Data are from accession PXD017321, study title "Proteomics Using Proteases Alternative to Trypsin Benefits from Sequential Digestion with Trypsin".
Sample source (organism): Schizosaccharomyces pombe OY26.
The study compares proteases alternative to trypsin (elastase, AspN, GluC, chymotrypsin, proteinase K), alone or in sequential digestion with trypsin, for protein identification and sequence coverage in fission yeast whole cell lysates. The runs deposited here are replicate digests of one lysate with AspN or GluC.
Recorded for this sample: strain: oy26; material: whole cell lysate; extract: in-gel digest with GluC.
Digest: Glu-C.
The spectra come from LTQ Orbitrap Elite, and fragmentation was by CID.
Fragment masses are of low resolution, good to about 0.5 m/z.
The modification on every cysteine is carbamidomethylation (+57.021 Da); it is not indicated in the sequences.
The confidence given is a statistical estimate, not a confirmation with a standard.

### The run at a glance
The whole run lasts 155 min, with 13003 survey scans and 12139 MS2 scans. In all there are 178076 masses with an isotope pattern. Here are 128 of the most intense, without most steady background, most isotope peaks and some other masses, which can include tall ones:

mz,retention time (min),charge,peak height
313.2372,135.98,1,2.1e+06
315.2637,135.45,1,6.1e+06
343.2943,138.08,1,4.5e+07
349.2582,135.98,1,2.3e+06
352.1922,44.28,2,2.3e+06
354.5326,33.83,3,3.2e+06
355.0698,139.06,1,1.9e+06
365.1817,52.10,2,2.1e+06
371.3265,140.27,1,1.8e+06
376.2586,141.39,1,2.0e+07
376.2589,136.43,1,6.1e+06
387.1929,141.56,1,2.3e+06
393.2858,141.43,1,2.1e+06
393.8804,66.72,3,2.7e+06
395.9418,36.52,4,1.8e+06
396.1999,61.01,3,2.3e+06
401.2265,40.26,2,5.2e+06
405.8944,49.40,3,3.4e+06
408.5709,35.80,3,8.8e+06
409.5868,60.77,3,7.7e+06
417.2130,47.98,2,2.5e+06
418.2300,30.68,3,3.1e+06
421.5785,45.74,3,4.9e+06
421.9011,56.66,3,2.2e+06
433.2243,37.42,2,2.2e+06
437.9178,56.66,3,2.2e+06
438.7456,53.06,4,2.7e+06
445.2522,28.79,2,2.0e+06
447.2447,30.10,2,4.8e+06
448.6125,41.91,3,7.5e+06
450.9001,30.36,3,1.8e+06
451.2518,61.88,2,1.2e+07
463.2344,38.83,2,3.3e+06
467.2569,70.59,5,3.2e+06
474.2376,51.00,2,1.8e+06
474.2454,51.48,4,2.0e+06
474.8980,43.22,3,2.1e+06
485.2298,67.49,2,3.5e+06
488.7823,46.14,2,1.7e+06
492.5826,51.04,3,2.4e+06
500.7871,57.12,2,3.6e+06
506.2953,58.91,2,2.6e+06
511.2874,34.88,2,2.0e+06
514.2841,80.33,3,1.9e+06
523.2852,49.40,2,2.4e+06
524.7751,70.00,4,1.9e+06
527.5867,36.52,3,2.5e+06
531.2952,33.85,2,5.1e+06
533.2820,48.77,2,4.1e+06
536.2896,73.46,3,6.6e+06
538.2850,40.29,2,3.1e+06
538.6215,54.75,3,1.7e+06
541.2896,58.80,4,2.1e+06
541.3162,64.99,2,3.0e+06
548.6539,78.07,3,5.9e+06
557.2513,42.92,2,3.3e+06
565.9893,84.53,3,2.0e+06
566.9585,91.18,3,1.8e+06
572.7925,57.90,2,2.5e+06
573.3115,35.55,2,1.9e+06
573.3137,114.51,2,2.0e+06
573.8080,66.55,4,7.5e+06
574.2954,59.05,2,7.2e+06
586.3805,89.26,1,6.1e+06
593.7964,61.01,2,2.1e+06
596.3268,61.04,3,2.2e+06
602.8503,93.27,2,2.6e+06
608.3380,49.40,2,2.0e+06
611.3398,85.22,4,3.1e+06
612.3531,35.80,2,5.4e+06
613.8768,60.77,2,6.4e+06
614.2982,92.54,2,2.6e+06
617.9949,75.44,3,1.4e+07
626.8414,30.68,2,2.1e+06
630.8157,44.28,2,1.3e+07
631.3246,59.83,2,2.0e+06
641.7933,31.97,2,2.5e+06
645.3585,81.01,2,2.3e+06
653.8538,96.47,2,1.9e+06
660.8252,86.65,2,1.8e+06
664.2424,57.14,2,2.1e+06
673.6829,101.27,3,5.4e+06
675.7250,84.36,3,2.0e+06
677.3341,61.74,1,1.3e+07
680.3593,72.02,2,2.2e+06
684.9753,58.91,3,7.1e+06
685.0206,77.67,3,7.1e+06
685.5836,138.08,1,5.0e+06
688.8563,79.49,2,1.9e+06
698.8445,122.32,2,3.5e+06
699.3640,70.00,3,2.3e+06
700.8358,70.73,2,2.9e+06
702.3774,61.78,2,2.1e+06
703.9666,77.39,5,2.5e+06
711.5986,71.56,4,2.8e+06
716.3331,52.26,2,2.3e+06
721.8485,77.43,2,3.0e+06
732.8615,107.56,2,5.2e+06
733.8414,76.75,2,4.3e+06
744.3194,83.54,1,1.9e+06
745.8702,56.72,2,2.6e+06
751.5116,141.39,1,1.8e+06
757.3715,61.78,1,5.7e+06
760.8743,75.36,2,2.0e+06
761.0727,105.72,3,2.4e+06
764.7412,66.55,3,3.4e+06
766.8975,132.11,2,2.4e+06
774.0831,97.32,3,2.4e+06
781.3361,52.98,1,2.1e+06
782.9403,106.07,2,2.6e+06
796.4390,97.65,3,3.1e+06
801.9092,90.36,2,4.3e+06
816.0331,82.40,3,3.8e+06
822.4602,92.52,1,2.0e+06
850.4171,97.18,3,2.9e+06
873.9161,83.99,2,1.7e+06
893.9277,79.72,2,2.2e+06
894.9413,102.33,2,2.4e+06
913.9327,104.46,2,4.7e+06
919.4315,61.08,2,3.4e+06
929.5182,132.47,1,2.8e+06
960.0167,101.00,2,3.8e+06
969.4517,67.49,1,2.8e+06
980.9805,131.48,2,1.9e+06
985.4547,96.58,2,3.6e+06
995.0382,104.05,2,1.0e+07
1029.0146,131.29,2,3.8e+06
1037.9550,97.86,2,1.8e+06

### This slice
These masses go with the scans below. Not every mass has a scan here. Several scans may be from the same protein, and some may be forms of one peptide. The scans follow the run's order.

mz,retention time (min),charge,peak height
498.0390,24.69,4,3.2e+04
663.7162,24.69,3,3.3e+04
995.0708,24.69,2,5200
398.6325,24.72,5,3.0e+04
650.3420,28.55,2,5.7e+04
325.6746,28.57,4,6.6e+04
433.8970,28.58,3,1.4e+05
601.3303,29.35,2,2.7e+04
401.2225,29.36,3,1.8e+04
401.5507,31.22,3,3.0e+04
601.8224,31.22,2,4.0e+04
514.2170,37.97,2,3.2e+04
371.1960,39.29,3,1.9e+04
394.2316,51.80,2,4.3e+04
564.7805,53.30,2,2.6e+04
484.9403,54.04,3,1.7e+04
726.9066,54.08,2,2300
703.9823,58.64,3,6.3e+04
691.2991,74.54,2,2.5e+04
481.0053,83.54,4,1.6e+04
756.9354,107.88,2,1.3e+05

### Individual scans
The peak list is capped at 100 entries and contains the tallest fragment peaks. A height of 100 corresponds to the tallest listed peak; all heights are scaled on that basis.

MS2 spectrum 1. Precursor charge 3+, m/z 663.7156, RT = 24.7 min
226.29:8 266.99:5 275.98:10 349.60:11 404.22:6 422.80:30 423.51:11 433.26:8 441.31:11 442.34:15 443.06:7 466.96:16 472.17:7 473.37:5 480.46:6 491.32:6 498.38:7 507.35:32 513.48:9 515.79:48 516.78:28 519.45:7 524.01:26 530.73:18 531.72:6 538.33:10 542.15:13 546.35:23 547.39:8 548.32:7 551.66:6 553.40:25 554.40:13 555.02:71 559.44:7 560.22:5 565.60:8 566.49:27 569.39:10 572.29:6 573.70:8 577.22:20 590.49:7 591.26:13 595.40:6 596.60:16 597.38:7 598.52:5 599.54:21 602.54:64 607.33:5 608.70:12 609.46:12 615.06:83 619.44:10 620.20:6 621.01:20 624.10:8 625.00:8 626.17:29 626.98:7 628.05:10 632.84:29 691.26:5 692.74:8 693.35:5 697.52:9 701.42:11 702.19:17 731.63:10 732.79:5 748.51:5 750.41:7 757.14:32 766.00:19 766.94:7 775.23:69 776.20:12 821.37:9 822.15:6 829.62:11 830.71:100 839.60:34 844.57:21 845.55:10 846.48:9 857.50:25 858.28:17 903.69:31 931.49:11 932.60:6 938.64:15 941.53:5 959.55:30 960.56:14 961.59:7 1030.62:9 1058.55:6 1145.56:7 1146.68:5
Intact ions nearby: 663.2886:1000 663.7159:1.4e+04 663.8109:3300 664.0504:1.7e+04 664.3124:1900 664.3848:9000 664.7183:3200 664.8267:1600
Suggested sequence: IAKQSSKTDVSPKKSKKE
Chance of being right: 0.99
Protein: Protein gar2 (gar2, P41891)
Ion assignments:
y3 404.22
b8++ or y7++ 422.80
b4 441.31
b9++ 480.46
y4 491.32
y9++ 515.79
y16+++ 602.54
b17+++ or y11-H2O++ 615.06
y5 619.44
y11++ 624.10
y13++ 731.63
y14++ 775.23
y7 or b8 844.57
b16++ 857.50
y8 931.49
y8 isotope 932.60
y17++ 938.64
b9-H2O 941.53
b9 959.55
b9 isotope 960.56
y9 1030.62
b10 1058.55

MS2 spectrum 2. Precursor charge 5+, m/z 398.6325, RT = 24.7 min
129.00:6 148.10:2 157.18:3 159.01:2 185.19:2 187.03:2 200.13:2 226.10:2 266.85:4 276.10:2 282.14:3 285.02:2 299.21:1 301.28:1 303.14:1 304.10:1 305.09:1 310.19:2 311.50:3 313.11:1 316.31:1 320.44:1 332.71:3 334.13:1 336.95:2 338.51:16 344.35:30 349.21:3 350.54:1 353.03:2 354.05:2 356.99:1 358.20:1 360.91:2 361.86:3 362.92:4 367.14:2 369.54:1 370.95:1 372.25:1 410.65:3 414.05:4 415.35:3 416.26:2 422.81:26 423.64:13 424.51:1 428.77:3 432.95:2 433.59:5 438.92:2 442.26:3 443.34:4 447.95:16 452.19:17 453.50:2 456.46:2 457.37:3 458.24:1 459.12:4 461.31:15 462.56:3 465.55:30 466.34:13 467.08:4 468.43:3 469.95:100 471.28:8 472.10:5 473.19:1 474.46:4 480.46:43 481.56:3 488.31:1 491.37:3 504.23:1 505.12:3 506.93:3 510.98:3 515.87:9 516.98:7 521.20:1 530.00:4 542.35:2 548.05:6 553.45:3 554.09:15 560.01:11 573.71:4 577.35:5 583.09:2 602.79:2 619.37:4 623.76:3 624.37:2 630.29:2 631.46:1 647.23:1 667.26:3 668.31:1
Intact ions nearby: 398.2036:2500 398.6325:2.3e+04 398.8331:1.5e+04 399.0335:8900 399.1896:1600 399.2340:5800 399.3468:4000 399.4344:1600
Same neutral mass as scan 1, at another charge and at about the same time. The peaks in common include that scan's b9++, y4, y5 and y9++.
Suggested sequence: IAKQSSKTDVSPKKSKKE
Chance of being right: 0.99
Protein: Protein gar2 (gar2, P41891)
Ion assignments:
y2 276.10
y9+++ 344.35
b8++ or y7++ 422.81
b9-H2O++ 471.28
b9++ 480.46
y4 491.37
y9++ 515.87
y15+++ 560.01
y5 619.37

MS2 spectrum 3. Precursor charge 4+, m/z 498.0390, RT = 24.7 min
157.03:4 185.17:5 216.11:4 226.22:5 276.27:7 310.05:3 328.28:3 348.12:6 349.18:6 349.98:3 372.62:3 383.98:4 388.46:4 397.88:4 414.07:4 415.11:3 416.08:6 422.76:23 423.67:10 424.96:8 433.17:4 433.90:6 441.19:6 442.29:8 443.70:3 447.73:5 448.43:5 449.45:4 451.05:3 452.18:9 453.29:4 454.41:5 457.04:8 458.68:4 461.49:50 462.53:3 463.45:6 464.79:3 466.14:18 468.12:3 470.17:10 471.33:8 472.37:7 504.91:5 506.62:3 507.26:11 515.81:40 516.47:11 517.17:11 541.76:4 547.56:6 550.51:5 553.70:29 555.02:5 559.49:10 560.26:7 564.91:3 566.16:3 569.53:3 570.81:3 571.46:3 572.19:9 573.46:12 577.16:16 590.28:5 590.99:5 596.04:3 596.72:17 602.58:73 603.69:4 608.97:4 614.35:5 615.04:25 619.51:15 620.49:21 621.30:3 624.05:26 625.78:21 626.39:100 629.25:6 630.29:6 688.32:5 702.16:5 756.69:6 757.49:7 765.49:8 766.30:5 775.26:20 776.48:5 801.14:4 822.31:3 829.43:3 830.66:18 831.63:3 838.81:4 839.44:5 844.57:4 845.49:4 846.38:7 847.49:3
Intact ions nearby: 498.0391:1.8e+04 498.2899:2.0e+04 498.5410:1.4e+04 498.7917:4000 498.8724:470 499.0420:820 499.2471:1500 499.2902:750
The same neutral mass as scan 1, at another charge and at about the same time. Shared peaks include scan 1's b4, y5, y9++, y11++, y14++ and y16+++.
Suggested sequence: IAKQSSKTDVSPKKSKKE
Chance of being right: 0.99
Protein: Protein gar2 (gar2, P41891)
Ion assignments:
b2 185.17
b8++ or y7++ 422.76
b4 441.19
y9++ 515.81
y14+++ 517.17
b16+++ 572.19
y10++ or b11++ 573.46
y16+++ 602.58
y11-H2O++ or b17+++ 615.04
y5 619.51
y11++ 624.05
y17+++ 626.39
y14++ 775.26

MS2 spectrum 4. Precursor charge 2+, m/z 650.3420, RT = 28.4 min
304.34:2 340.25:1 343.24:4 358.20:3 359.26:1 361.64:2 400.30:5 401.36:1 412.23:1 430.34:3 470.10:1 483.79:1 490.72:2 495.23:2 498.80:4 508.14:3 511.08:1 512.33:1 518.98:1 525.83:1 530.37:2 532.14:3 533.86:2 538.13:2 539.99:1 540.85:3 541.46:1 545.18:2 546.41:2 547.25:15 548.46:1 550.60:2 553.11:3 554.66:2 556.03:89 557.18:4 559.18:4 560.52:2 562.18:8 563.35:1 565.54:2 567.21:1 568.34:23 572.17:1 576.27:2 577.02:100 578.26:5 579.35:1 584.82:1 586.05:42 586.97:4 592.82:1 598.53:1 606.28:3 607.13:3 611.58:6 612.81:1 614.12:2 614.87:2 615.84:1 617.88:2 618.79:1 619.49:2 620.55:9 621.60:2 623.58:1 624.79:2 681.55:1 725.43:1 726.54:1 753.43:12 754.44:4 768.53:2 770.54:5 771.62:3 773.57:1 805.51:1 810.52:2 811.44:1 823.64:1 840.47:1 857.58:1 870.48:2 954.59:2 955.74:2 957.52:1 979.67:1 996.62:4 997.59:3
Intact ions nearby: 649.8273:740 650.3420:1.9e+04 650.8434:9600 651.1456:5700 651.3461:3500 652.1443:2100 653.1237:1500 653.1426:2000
Suggested sequence: SVRSPPESRRE
Chance of being right: 0.99
Protein: Probable RNA-binding protein sce3 (sce3, O14369)
Ion assignments:
b3 343.24
b4 430.34
y4-NH3 530.37
y4 547.25
b10++ 577.02
b6-H2O 606.28
b7 753.43
b7 isotope 754.44
b9 996.62
b9 isotope 997.59

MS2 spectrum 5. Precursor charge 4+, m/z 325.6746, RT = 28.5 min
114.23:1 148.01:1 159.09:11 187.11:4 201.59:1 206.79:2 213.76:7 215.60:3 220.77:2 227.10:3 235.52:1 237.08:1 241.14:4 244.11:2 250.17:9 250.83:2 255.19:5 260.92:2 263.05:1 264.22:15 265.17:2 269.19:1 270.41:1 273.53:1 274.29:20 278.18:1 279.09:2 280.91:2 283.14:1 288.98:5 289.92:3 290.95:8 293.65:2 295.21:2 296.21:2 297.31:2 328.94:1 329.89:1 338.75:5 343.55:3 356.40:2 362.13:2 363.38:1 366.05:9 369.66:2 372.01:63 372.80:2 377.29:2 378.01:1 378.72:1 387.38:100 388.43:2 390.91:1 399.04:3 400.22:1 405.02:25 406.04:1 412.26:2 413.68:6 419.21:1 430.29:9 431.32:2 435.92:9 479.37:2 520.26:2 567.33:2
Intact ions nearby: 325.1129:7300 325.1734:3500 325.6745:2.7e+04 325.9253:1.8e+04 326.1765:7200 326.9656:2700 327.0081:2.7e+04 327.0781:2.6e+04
Suggested sequence: SVRSPPESRRE
Chance of being right: 0.99
Protein: Probable RNA-binding protein sce3 (sce3, O14369)
Ion assignments:
a2 159.09
b2 187.11
b5++ 264.22
y4++ 274.29
y5++ 338.75
y9-H2O+++ 366.05
y9+++ 372.01
b7++ 377.29
y6++ 387.38
y10+++ 405.02
b4 430.29
b4 isotope 431.32
y7++ 435.92

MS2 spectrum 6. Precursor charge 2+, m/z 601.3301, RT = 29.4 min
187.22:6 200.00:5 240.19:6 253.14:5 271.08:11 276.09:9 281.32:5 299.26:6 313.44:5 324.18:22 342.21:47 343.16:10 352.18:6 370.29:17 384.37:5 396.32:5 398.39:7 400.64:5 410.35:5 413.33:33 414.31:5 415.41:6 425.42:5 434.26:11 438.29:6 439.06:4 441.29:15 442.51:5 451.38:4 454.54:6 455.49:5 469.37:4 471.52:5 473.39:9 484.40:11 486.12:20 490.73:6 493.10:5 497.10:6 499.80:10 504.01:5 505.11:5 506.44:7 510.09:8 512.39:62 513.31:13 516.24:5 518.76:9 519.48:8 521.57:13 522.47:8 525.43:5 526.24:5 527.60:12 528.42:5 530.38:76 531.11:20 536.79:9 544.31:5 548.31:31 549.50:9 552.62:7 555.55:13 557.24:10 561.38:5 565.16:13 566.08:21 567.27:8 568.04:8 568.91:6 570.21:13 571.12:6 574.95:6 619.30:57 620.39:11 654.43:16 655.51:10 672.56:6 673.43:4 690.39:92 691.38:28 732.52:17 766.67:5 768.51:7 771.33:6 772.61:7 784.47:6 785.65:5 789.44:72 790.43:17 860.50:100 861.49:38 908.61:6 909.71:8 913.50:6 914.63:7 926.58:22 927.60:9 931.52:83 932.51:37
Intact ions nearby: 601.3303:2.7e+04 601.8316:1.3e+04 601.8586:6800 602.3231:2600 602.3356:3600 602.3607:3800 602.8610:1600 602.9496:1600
Suggested sequence: AAKAAVAANGTKE
Chance of being right: 0.99
Protein: Protein gar2 (gar2, P41891)
Ion assignments:
b3-H2O 253.14
b3 271.08
y2 276.09
b4-H2O 324.18
b4 342.21
b5-NH3 396.32
b5 413.33
b5 isotope 414.31
y4 434.26
a6 484.40
b6 512.39
b6 isotope 513.31
y11++ 530.38
y5 548.31
y5 isotope 549.50
y12++ 566.08
y6 619.30
y6 isotope 620.39
b8 654.43
y7 690.39
y7 isotope 691.38
b9 768.51
y8 789.44
y8 isotope 790.43
y9 860.50
y9 isotope 861.49
b11-H2O 908.61
y10-H2O 913.50
b11 926.58
b11 isotope 927.60
y10 931.52
y10 isotope 932.51

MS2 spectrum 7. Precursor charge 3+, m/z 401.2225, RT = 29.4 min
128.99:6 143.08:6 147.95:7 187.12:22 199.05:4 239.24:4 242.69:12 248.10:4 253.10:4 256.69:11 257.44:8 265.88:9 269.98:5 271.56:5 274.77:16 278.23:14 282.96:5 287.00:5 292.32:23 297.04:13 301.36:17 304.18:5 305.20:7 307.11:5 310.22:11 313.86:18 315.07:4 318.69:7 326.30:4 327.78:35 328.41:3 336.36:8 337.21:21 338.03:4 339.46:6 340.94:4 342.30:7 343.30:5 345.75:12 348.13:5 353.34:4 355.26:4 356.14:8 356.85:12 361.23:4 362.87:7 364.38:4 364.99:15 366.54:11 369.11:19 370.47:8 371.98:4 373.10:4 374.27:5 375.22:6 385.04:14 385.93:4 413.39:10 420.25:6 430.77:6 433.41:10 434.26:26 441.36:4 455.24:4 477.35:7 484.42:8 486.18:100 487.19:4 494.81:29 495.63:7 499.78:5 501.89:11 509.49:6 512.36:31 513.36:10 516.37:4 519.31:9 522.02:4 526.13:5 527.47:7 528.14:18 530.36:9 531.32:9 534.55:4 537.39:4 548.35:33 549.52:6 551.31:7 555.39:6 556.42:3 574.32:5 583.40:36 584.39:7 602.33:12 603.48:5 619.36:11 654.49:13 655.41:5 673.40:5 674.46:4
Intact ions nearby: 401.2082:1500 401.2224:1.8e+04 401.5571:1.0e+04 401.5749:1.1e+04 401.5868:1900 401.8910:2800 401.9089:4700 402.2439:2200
The same neutral mass as scan 6, at another charge and at about the same time. Shared peaks include that scan's b4, b6, b8, y4, y5 and y6.
Suggested sequence: AAKAAVAANGTKE
Chance of being right: 0.99
Protein: Protein gar2 (gar2, P41891)
Ion assignments:
b2 143.08
b6++ 256.69
y5++ 274.77
b7++ 292.32
y6++ 310.22
b8++ 327.78
b4 342.30
y7++ 345.75
b9++ 385.04
b10++ or b5 413.39
y4 434.26
b6 512.36
b6 isotope 513.36
b12++ 528.14
y11++ or y5-H2O 530.36
y5-NH3 531.32
y5 548.35
y5 isotope 549.52
b7 583.40
b7 isotope 584.39
y6-NH3 602.33
y6-NH3 isotope 603.48
y6 619.36
b8 654.49
b8 isotope 655.41

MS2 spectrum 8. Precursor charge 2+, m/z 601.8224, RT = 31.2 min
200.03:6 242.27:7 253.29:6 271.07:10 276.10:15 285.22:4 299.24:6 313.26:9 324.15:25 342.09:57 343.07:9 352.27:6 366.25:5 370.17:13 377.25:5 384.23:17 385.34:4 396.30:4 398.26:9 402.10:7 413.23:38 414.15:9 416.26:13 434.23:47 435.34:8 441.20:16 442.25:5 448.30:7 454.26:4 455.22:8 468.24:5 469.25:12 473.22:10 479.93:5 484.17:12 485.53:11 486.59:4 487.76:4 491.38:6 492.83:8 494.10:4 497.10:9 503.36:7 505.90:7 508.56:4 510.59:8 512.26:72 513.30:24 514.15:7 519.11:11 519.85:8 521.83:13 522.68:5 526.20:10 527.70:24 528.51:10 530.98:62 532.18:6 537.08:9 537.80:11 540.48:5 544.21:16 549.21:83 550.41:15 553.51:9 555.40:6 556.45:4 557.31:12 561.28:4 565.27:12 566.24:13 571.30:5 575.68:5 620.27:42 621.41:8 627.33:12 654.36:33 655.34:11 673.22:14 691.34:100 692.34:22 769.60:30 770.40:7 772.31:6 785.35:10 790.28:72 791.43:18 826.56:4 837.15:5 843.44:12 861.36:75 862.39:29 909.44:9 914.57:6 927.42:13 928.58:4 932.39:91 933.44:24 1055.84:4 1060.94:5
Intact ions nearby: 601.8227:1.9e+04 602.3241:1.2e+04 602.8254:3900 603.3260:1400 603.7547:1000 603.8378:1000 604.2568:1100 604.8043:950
Relative to scan 7, this peptide measures about 0.98 Da heavier. Recurring here: that scan's b4, b6, b8 and y4.
Suggested sequence: AAKAAVAAN(deam)GTKE
Chance of being right: 0.99
Protein: Protein gar2 (gar2, P41891)
Ion assignments:
b3 271.07
y2 276.10
b4-H2O 324.15
b4 342.09
y3 377.25
b5 413.23
b5 isotope 414.15
y4 434.23
y4 isotope 435.34
b6 512.26
b6 isotope 513.30
y11++ 530.98
y5 549.21
b7-H2O 565.27
y12++ or b7-NH3 566.24
y6 620.27
y6 isotope 621.41
b8 654.36
b8 isotope 655.34
y7 691.34
y7 isotope 692.34
y8-H2O 772.31
y8 790.28
y8 isotope 791.43
y9 861.36
y9 isotope 862.39
b11-H2O 909.44
b11 927.42
b11 isotope 928.58
y10 932.39
y10 isotope 933.44

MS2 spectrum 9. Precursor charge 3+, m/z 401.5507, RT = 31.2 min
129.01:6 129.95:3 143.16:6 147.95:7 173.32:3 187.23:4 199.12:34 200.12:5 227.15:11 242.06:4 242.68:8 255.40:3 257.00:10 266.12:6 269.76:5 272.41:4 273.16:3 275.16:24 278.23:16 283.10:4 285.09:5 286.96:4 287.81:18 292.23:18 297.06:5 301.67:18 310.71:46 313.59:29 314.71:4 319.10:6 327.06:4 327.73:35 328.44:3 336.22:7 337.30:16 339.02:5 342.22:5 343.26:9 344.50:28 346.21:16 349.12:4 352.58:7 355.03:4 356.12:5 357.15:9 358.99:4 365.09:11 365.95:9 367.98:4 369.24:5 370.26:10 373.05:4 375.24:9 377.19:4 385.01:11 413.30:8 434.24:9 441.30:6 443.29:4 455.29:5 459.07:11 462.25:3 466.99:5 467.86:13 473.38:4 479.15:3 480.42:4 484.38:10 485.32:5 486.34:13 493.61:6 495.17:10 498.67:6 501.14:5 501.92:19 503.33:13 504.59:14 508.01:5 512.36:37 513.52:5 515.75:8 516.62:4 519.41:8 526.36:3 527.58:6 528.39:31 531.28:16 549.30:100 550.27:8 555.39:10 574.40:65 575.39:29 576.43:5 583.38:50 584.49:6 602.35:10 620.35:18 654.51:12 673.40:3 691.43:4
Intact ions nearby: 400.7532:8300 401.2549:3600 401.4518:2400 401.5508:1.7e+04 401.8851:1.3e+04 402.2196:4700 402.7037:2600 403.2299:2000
The same neutral mass as scan 8, at another charge and at about the same time. The peaks in common include scan 8's b5, b6, b8, y3, y4, y5, y6 and y7.
Suggested sequence: AAKAAVAAN(deam)GTKE
Chance of being right: 0.99
Protein: Protein gar2 (gar2, P41891)
Ion assignments:
b2 143.16
b6++ 257.00
b7++ 292.23
y6++ 310.71
b8++ 327.73
b4 342.22
y7++ 346.21
y3 377.19
b5 413.30
y4 434.24
b6 512.36
b6 isotope 513.52
b12++ 528.39
y5-H2O or y11++ 531.28
y5 549.30
y5 isotope 550.27
b7 583.38
b7 isotope 584.49
y6 620.35
b8 654.51
y7 691.43

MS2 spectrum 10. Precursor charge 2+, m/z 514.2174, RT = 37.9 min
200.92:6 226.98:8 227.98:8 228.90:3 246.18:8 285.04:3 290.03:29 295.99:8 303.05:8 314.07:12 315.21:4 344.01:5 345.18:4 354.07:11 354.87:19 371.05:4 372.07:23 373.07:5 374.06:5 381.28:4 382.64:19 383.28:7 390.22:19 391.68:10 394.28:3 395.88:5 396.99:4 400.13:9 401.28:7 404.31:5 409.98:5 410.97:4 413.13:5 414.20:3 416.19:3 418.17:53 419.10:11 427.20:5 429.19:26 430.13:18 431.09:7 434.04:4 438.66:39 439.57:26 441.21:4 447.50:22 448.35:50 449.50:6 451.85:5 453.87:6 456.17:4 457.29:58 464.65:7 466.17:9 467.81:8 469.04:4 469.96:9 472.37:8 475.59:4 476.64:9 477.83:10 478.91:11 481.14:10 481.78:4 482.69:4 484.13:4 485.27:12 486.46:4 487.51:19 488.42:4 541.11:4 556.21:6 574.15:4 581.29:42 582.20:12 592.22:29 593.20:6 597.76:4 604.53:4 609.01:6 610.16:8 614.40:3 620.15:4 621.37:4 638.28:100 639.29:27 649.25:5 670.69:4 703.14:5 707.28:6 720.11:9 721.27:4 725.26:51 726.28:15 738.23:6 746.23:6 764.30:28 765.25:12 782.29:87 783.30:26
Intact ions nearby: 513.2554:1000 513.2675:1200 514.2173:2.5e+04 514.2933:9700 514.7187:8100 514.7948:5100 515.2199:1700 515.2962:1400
Suggested sequence: GGMGSGYQRD
Chance of being right: 0.99
Protein: Probable RNA-binding protein sce3 (sce3, O14369)
Ion assignments:
b3-H2O 227.98
b4-H2O 285.04
y2 290.03
b4 303.05
b5-H2O 372.07
b5-H2O isotope 373.07
b5 390.22
y7++ 391.68
y3-H2O 400.13
y3 418.17
y3 isotope 419.10
b6-H2O 429.19
y8++ 457.29
y4 581.29
y4 isotope 582.20
b7-H2O 592.22
b7-H2O isotope 593.20
b7 610.16
y5 638.28
y5 isotope 639.29
y6-H2O 707.28
y6 725.26
y6 isotope 726.28
b8 738.23
y7-H2O 764.30
y7 782.29
y7 isotope 783.30

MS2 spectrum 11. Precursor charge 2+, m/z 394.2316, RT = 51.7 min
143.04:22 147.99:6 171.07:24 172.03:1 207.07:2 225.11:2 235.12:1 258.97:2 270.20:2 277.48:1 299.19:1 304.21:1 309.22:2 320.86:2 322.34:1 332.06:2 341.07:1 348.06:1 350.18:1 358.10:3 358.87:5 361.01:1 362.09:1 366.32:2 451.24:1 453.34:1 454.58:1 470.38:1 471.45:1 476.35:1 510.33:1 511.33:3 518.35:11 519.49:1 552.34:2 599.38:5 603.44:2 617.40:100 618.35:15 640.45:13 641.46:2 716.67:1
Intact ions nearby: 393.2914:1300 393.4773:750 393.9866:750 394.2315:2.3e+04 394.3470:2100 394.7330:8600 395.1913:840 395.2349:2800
Suggested sequence: AVVKIEE
Chance of being right: 0.99
Protein: Protein gar2 (gar2, P41891)
Ion assignments:
a2 143.04
y1 147.99
b2 171.07
b3 270.20
y5++ 309.22
y6++ 358.87
b5 511.33
y4 518.35
y4 isotope 519.49
y5-H2O 599.38
y5 617.40
y5 isotope 618.35
b6 640.45
b6 isotope 641.46

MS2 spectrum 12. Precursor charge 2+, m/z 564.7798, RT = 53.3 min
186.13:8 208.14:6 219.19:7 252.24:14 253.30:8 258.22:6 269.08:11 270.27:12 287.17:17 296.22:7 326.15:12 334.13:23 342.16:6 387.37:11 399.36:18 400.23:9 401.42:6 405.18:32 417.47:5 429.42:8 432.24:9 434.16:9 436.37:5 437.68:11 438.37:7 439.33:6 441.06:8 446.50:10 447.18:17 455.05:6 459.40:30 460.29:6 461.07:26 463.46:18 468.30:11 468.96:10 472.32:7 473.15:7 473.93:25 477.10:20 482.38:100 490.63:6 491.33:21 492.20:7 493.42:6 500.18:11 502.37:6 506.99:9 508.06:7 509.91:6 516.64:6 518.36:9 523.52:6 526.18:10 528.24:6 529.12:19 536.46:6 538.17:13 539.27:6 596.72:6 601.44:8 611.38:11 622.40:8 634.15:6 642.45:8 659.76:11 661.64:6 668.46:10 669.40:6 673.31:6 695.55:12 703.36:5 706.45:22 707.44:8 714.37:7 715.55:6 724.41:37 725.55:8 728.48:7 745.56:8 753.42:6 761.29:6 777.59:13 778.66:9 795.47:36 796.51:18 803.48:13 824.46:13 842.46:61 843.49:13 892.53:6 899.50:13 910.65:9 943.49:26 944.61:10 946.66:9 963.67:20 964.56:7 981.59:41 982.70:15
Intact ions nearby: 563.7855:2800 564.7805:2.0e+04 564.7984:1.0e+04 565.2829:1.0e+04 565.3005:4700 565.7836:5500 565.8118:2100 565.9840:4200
Suggested sequence: none found

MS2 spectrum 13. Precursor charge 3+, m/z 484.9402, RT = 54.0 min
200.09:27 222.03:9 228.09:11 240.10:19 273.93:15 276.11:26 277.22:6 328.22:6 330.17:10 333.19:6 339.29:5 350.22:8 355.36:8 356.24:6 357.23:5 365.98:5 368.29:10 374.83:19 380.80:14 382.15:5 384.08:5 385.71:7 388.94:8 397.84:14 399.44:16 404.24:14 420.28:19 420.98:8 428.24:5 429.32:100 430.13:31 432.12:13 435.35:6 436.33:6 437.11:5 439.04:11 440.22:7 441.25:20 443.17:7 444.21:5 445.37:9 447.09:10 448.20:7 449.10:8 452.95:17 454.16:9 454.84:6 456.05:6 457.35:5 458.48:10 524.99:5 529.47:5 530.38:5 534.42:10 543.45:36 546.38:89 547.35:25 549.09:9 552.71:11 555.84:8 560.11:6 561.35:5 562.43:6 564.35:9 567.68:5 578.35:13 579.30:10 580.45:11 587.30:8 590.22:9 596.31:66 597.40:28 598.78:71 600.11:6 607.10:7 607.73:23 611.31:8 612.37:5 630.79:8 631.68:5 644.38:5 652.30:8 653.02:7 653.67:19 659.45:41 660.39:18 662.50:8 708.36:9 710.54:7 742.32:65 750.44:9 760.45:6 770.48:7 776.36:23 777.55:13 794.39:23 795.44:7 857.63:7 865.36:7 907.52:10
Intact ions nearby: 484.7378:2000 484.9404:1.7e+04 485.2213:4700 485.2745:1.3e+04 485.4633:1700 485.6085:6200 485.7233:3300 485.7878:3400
Suggested sequence: (pyro)-QKQLDPTLAAKKE
Chance of being right: 0.99
Protein: Transcription factor iws1 (iws1, O42964)
Ion assignments:
b2 240.10
y2 276.11
y6++ 330.17
b3-H2O 350.22
y7++ 380.80
b7++ 397.84
y3 404.24
y8++ 429.32
b8-H2O++ 445.37
y10++ 543.45
y5 546.38
y5 isotope 547.35
b11-H2O++ 580.45
b5 596.31
b5 isotope 597.40
b12++ 653.67
y6 659.45
y6 isotope 660.39
y7 760.45
b7-H2O 776.36
b7-H2O isotope 777.55
b7 794.39
b7 isotope 795.44
y8 857.63
b8 907.52

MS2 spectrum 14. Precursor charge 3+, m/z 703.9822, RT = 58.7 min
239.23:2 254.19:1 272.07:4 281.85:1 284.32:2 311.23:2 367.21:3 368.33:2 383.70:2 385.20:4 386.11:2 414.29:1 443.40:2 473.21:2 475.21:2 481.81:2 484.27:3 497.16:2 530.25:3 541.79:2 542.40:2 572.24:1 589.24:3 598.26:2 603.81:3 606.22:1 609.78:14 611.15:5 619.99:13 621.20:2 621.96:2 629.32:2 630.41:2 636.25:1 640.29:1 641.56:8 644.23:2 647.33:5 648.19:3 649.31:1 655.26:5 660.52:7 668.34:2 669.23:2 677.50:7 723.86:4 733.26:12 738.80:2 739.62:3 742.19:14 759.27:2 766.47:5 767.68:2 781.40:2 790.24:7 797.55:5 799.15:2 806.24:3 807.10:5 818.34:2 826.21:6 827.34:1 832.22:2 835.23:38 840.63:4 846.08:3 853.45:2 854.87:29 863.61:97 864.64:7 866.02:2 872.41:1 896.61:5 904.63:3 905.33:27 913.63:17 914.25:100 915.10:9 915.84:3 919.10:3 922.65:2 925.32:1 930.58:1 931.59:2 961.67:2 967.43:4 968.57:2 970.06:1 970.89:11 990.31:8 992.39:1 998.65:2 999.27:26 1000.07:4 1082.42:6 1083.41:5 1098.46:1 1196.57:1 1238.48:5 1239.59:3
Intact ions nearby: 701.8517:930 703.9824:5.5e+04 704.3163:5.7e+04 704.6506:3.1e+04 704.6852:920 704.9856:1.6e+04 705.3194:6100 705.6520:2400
Suggested sequence: unassigned

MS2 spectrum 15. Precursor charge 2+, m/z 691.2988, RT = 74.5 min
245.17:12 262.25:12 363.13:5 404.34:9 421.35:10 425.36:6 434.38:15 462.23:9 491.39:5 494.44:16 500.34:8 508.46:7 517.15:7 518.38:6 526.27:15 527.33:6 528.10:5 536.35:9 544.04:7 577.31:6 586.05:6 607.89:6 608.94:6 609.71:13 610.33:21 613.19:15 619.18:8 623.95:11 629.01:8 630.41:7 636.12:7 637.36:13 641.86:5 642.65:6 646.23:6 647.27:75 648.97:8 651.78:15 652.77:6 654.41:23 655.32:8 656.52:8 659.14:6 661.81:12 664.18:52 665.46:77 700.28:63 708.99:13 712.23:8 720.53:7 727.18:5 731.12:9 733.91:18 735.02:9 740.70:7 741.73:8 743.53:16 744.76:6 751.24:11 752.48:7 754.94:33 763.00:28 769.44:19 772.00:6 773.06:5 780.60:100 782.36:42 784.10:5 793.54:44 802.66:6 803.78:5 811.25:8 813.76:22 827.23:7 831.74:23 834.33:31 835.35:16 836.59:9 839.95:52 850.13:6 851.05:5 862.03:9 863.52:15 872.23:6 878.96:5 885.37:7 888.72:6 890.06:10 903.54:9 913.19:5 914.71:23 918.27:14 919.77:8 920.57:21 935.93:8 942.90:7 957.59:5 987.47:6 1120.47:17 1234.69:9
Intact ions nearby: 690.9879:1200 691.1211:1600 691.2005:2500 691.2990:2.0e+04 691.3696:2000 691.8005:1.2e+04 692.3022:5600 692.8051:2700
Suggested sequence: FTNVGYSSTYNE
Chance of being right: 0.99
Protein: Probable circularly permuted 1,3-beta-glucanase P23A10.11c YJL171C (SPBP23A10.11c, Q9P7X4)
Ion assignments:
y2-NH3 245.17
y2 262.25
b3 363.13
y3 425.36
a4 434.38
b4 462.23
a5 491.39
y4 526.27
y4 isotope 527.33
y5 613.19
b6-H2O 664.18
y6 700.28
b7-H2O 751.24
b7 769.44
y7 863.52
y8 920.57
b9 957.59
b10 1120.47
y11 or b11 1234.69

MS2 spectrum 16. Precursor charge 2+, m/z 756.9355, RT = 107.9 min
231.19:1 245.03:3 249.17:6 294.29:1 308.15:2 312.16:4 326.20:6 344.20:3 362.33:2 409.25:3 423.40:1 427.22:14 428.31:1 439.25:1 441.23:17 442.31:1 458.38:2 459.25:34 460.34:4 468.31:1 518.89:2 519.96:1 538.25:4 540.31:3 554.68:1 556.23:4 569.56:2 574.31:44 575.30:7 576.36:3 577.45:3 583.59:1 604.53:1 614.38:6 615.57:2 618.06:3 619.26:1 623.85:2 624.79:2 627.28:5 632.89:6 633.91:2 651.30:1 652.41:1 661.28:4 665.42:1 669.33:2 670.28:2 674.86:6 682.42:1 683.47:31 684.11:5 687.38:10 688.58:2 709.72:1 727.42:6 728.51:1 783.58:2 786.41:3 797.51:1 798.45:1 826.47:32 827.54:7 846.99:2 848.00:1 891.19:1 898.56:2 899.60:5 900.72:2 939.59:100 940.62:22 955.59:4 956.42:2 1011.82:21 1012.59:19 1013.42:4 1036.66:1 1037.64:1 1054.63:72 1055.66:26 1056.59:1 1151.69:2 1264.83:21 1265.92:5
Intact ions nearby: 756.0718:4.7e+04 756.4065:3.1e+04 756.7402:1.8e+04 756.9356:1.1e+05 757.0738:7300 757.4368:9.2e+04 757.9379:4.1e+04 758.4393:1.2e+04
Suggested sequence: GVTSIRLVIDPLTE
Chance of being right: 0.99
Protein: Probable RNA-binding protein sce3 (sce3, O14369)
Ion assignments:
y2 249.17
y3-H2O 344.20
y4-H2O or b5-NH3 441.23
y4 459.25
y4 isotope 460.34
y5-H2O 556.23
y5 574.31
y5 isotope 575.30
b6 614.38
b6 isotope 615.57
y6-H2O 669.33
b13++ 683.47
y6 687.38
b7 727.42
b7 isotope 728.51
y7 786.41
b8 826.47
b8 isotope 827.54
y8 899.60
y8 isotope 900.72
b9 939.59
b9 isotope 940.62
b10 1054.63
y9 1055.66
y9 isotope 1056.59
b12 1264.83
b12 isotope 1265.92

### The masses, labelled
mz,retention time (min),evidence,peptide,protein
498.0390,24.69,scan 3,IAKQSSKTDVSPKKSKKE,gar2
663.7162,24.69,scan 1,IAKQSSKTDVSPKKSKKE,gar2
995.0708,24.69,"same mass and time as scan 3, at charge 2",IAKQSSKTDVSPKKSKKE,gar2
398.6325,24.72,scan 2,IAKQSSKTDVSPKKSKKE,gar2
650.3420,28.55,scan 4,SVRSPPESRRE,sce3
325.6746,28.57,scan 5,SVRSPPESRRE,sce3
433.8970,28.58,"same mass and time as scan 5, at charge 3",SVRSPPESRRE,sce3
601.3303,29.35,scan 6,AAKAAVAANGTKE,gar2
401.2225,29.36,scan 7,AAKAAVAANGTKE,gar2
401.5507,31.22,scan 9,AAKAAVAAN(deam)GTKE,gar2
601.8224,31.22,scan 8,AAKAAVAAN(deam)GTKE,gar2
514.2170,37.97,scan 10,GGMGSGYQRD,sce3
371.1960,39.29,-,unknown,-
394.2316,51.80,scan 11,AVVKIEE,gar2
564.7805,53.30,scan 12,unknown,-
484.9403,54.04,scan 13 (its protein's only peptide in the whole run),(pyro)-QKQLDPTLAAKKE,iws1 (rests on one peptide)
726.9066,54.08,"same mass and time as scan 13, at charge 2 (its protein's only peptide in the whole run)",(pyro)-QKQLDPTLAAKKE,iws1 (rests on one peptide)
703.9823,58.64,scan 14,unknown,-
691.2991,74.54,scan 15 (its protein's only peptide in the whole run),FTNVGYSSTYNE,SPBP23A10.11c (rests on one peptide)
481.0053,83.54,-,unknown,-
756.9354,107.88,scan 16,GVTSIRLVIDPLTE,sce3

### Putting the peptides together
- Scans 1, 2, 3, 6, 7, 8, 9 and 11: 3 peptides of Protein gar2 (gar2, P41891). These scans cover residues 40-57, 152-158 and 316-328 of its 500 residues.
- Scans 4, 5, 10 and 16: 3 peptides of Probable RNA-binding protein sce3 (sce3, O14369). These scans cover residues 64-84 and 117-130 of its 388 residues.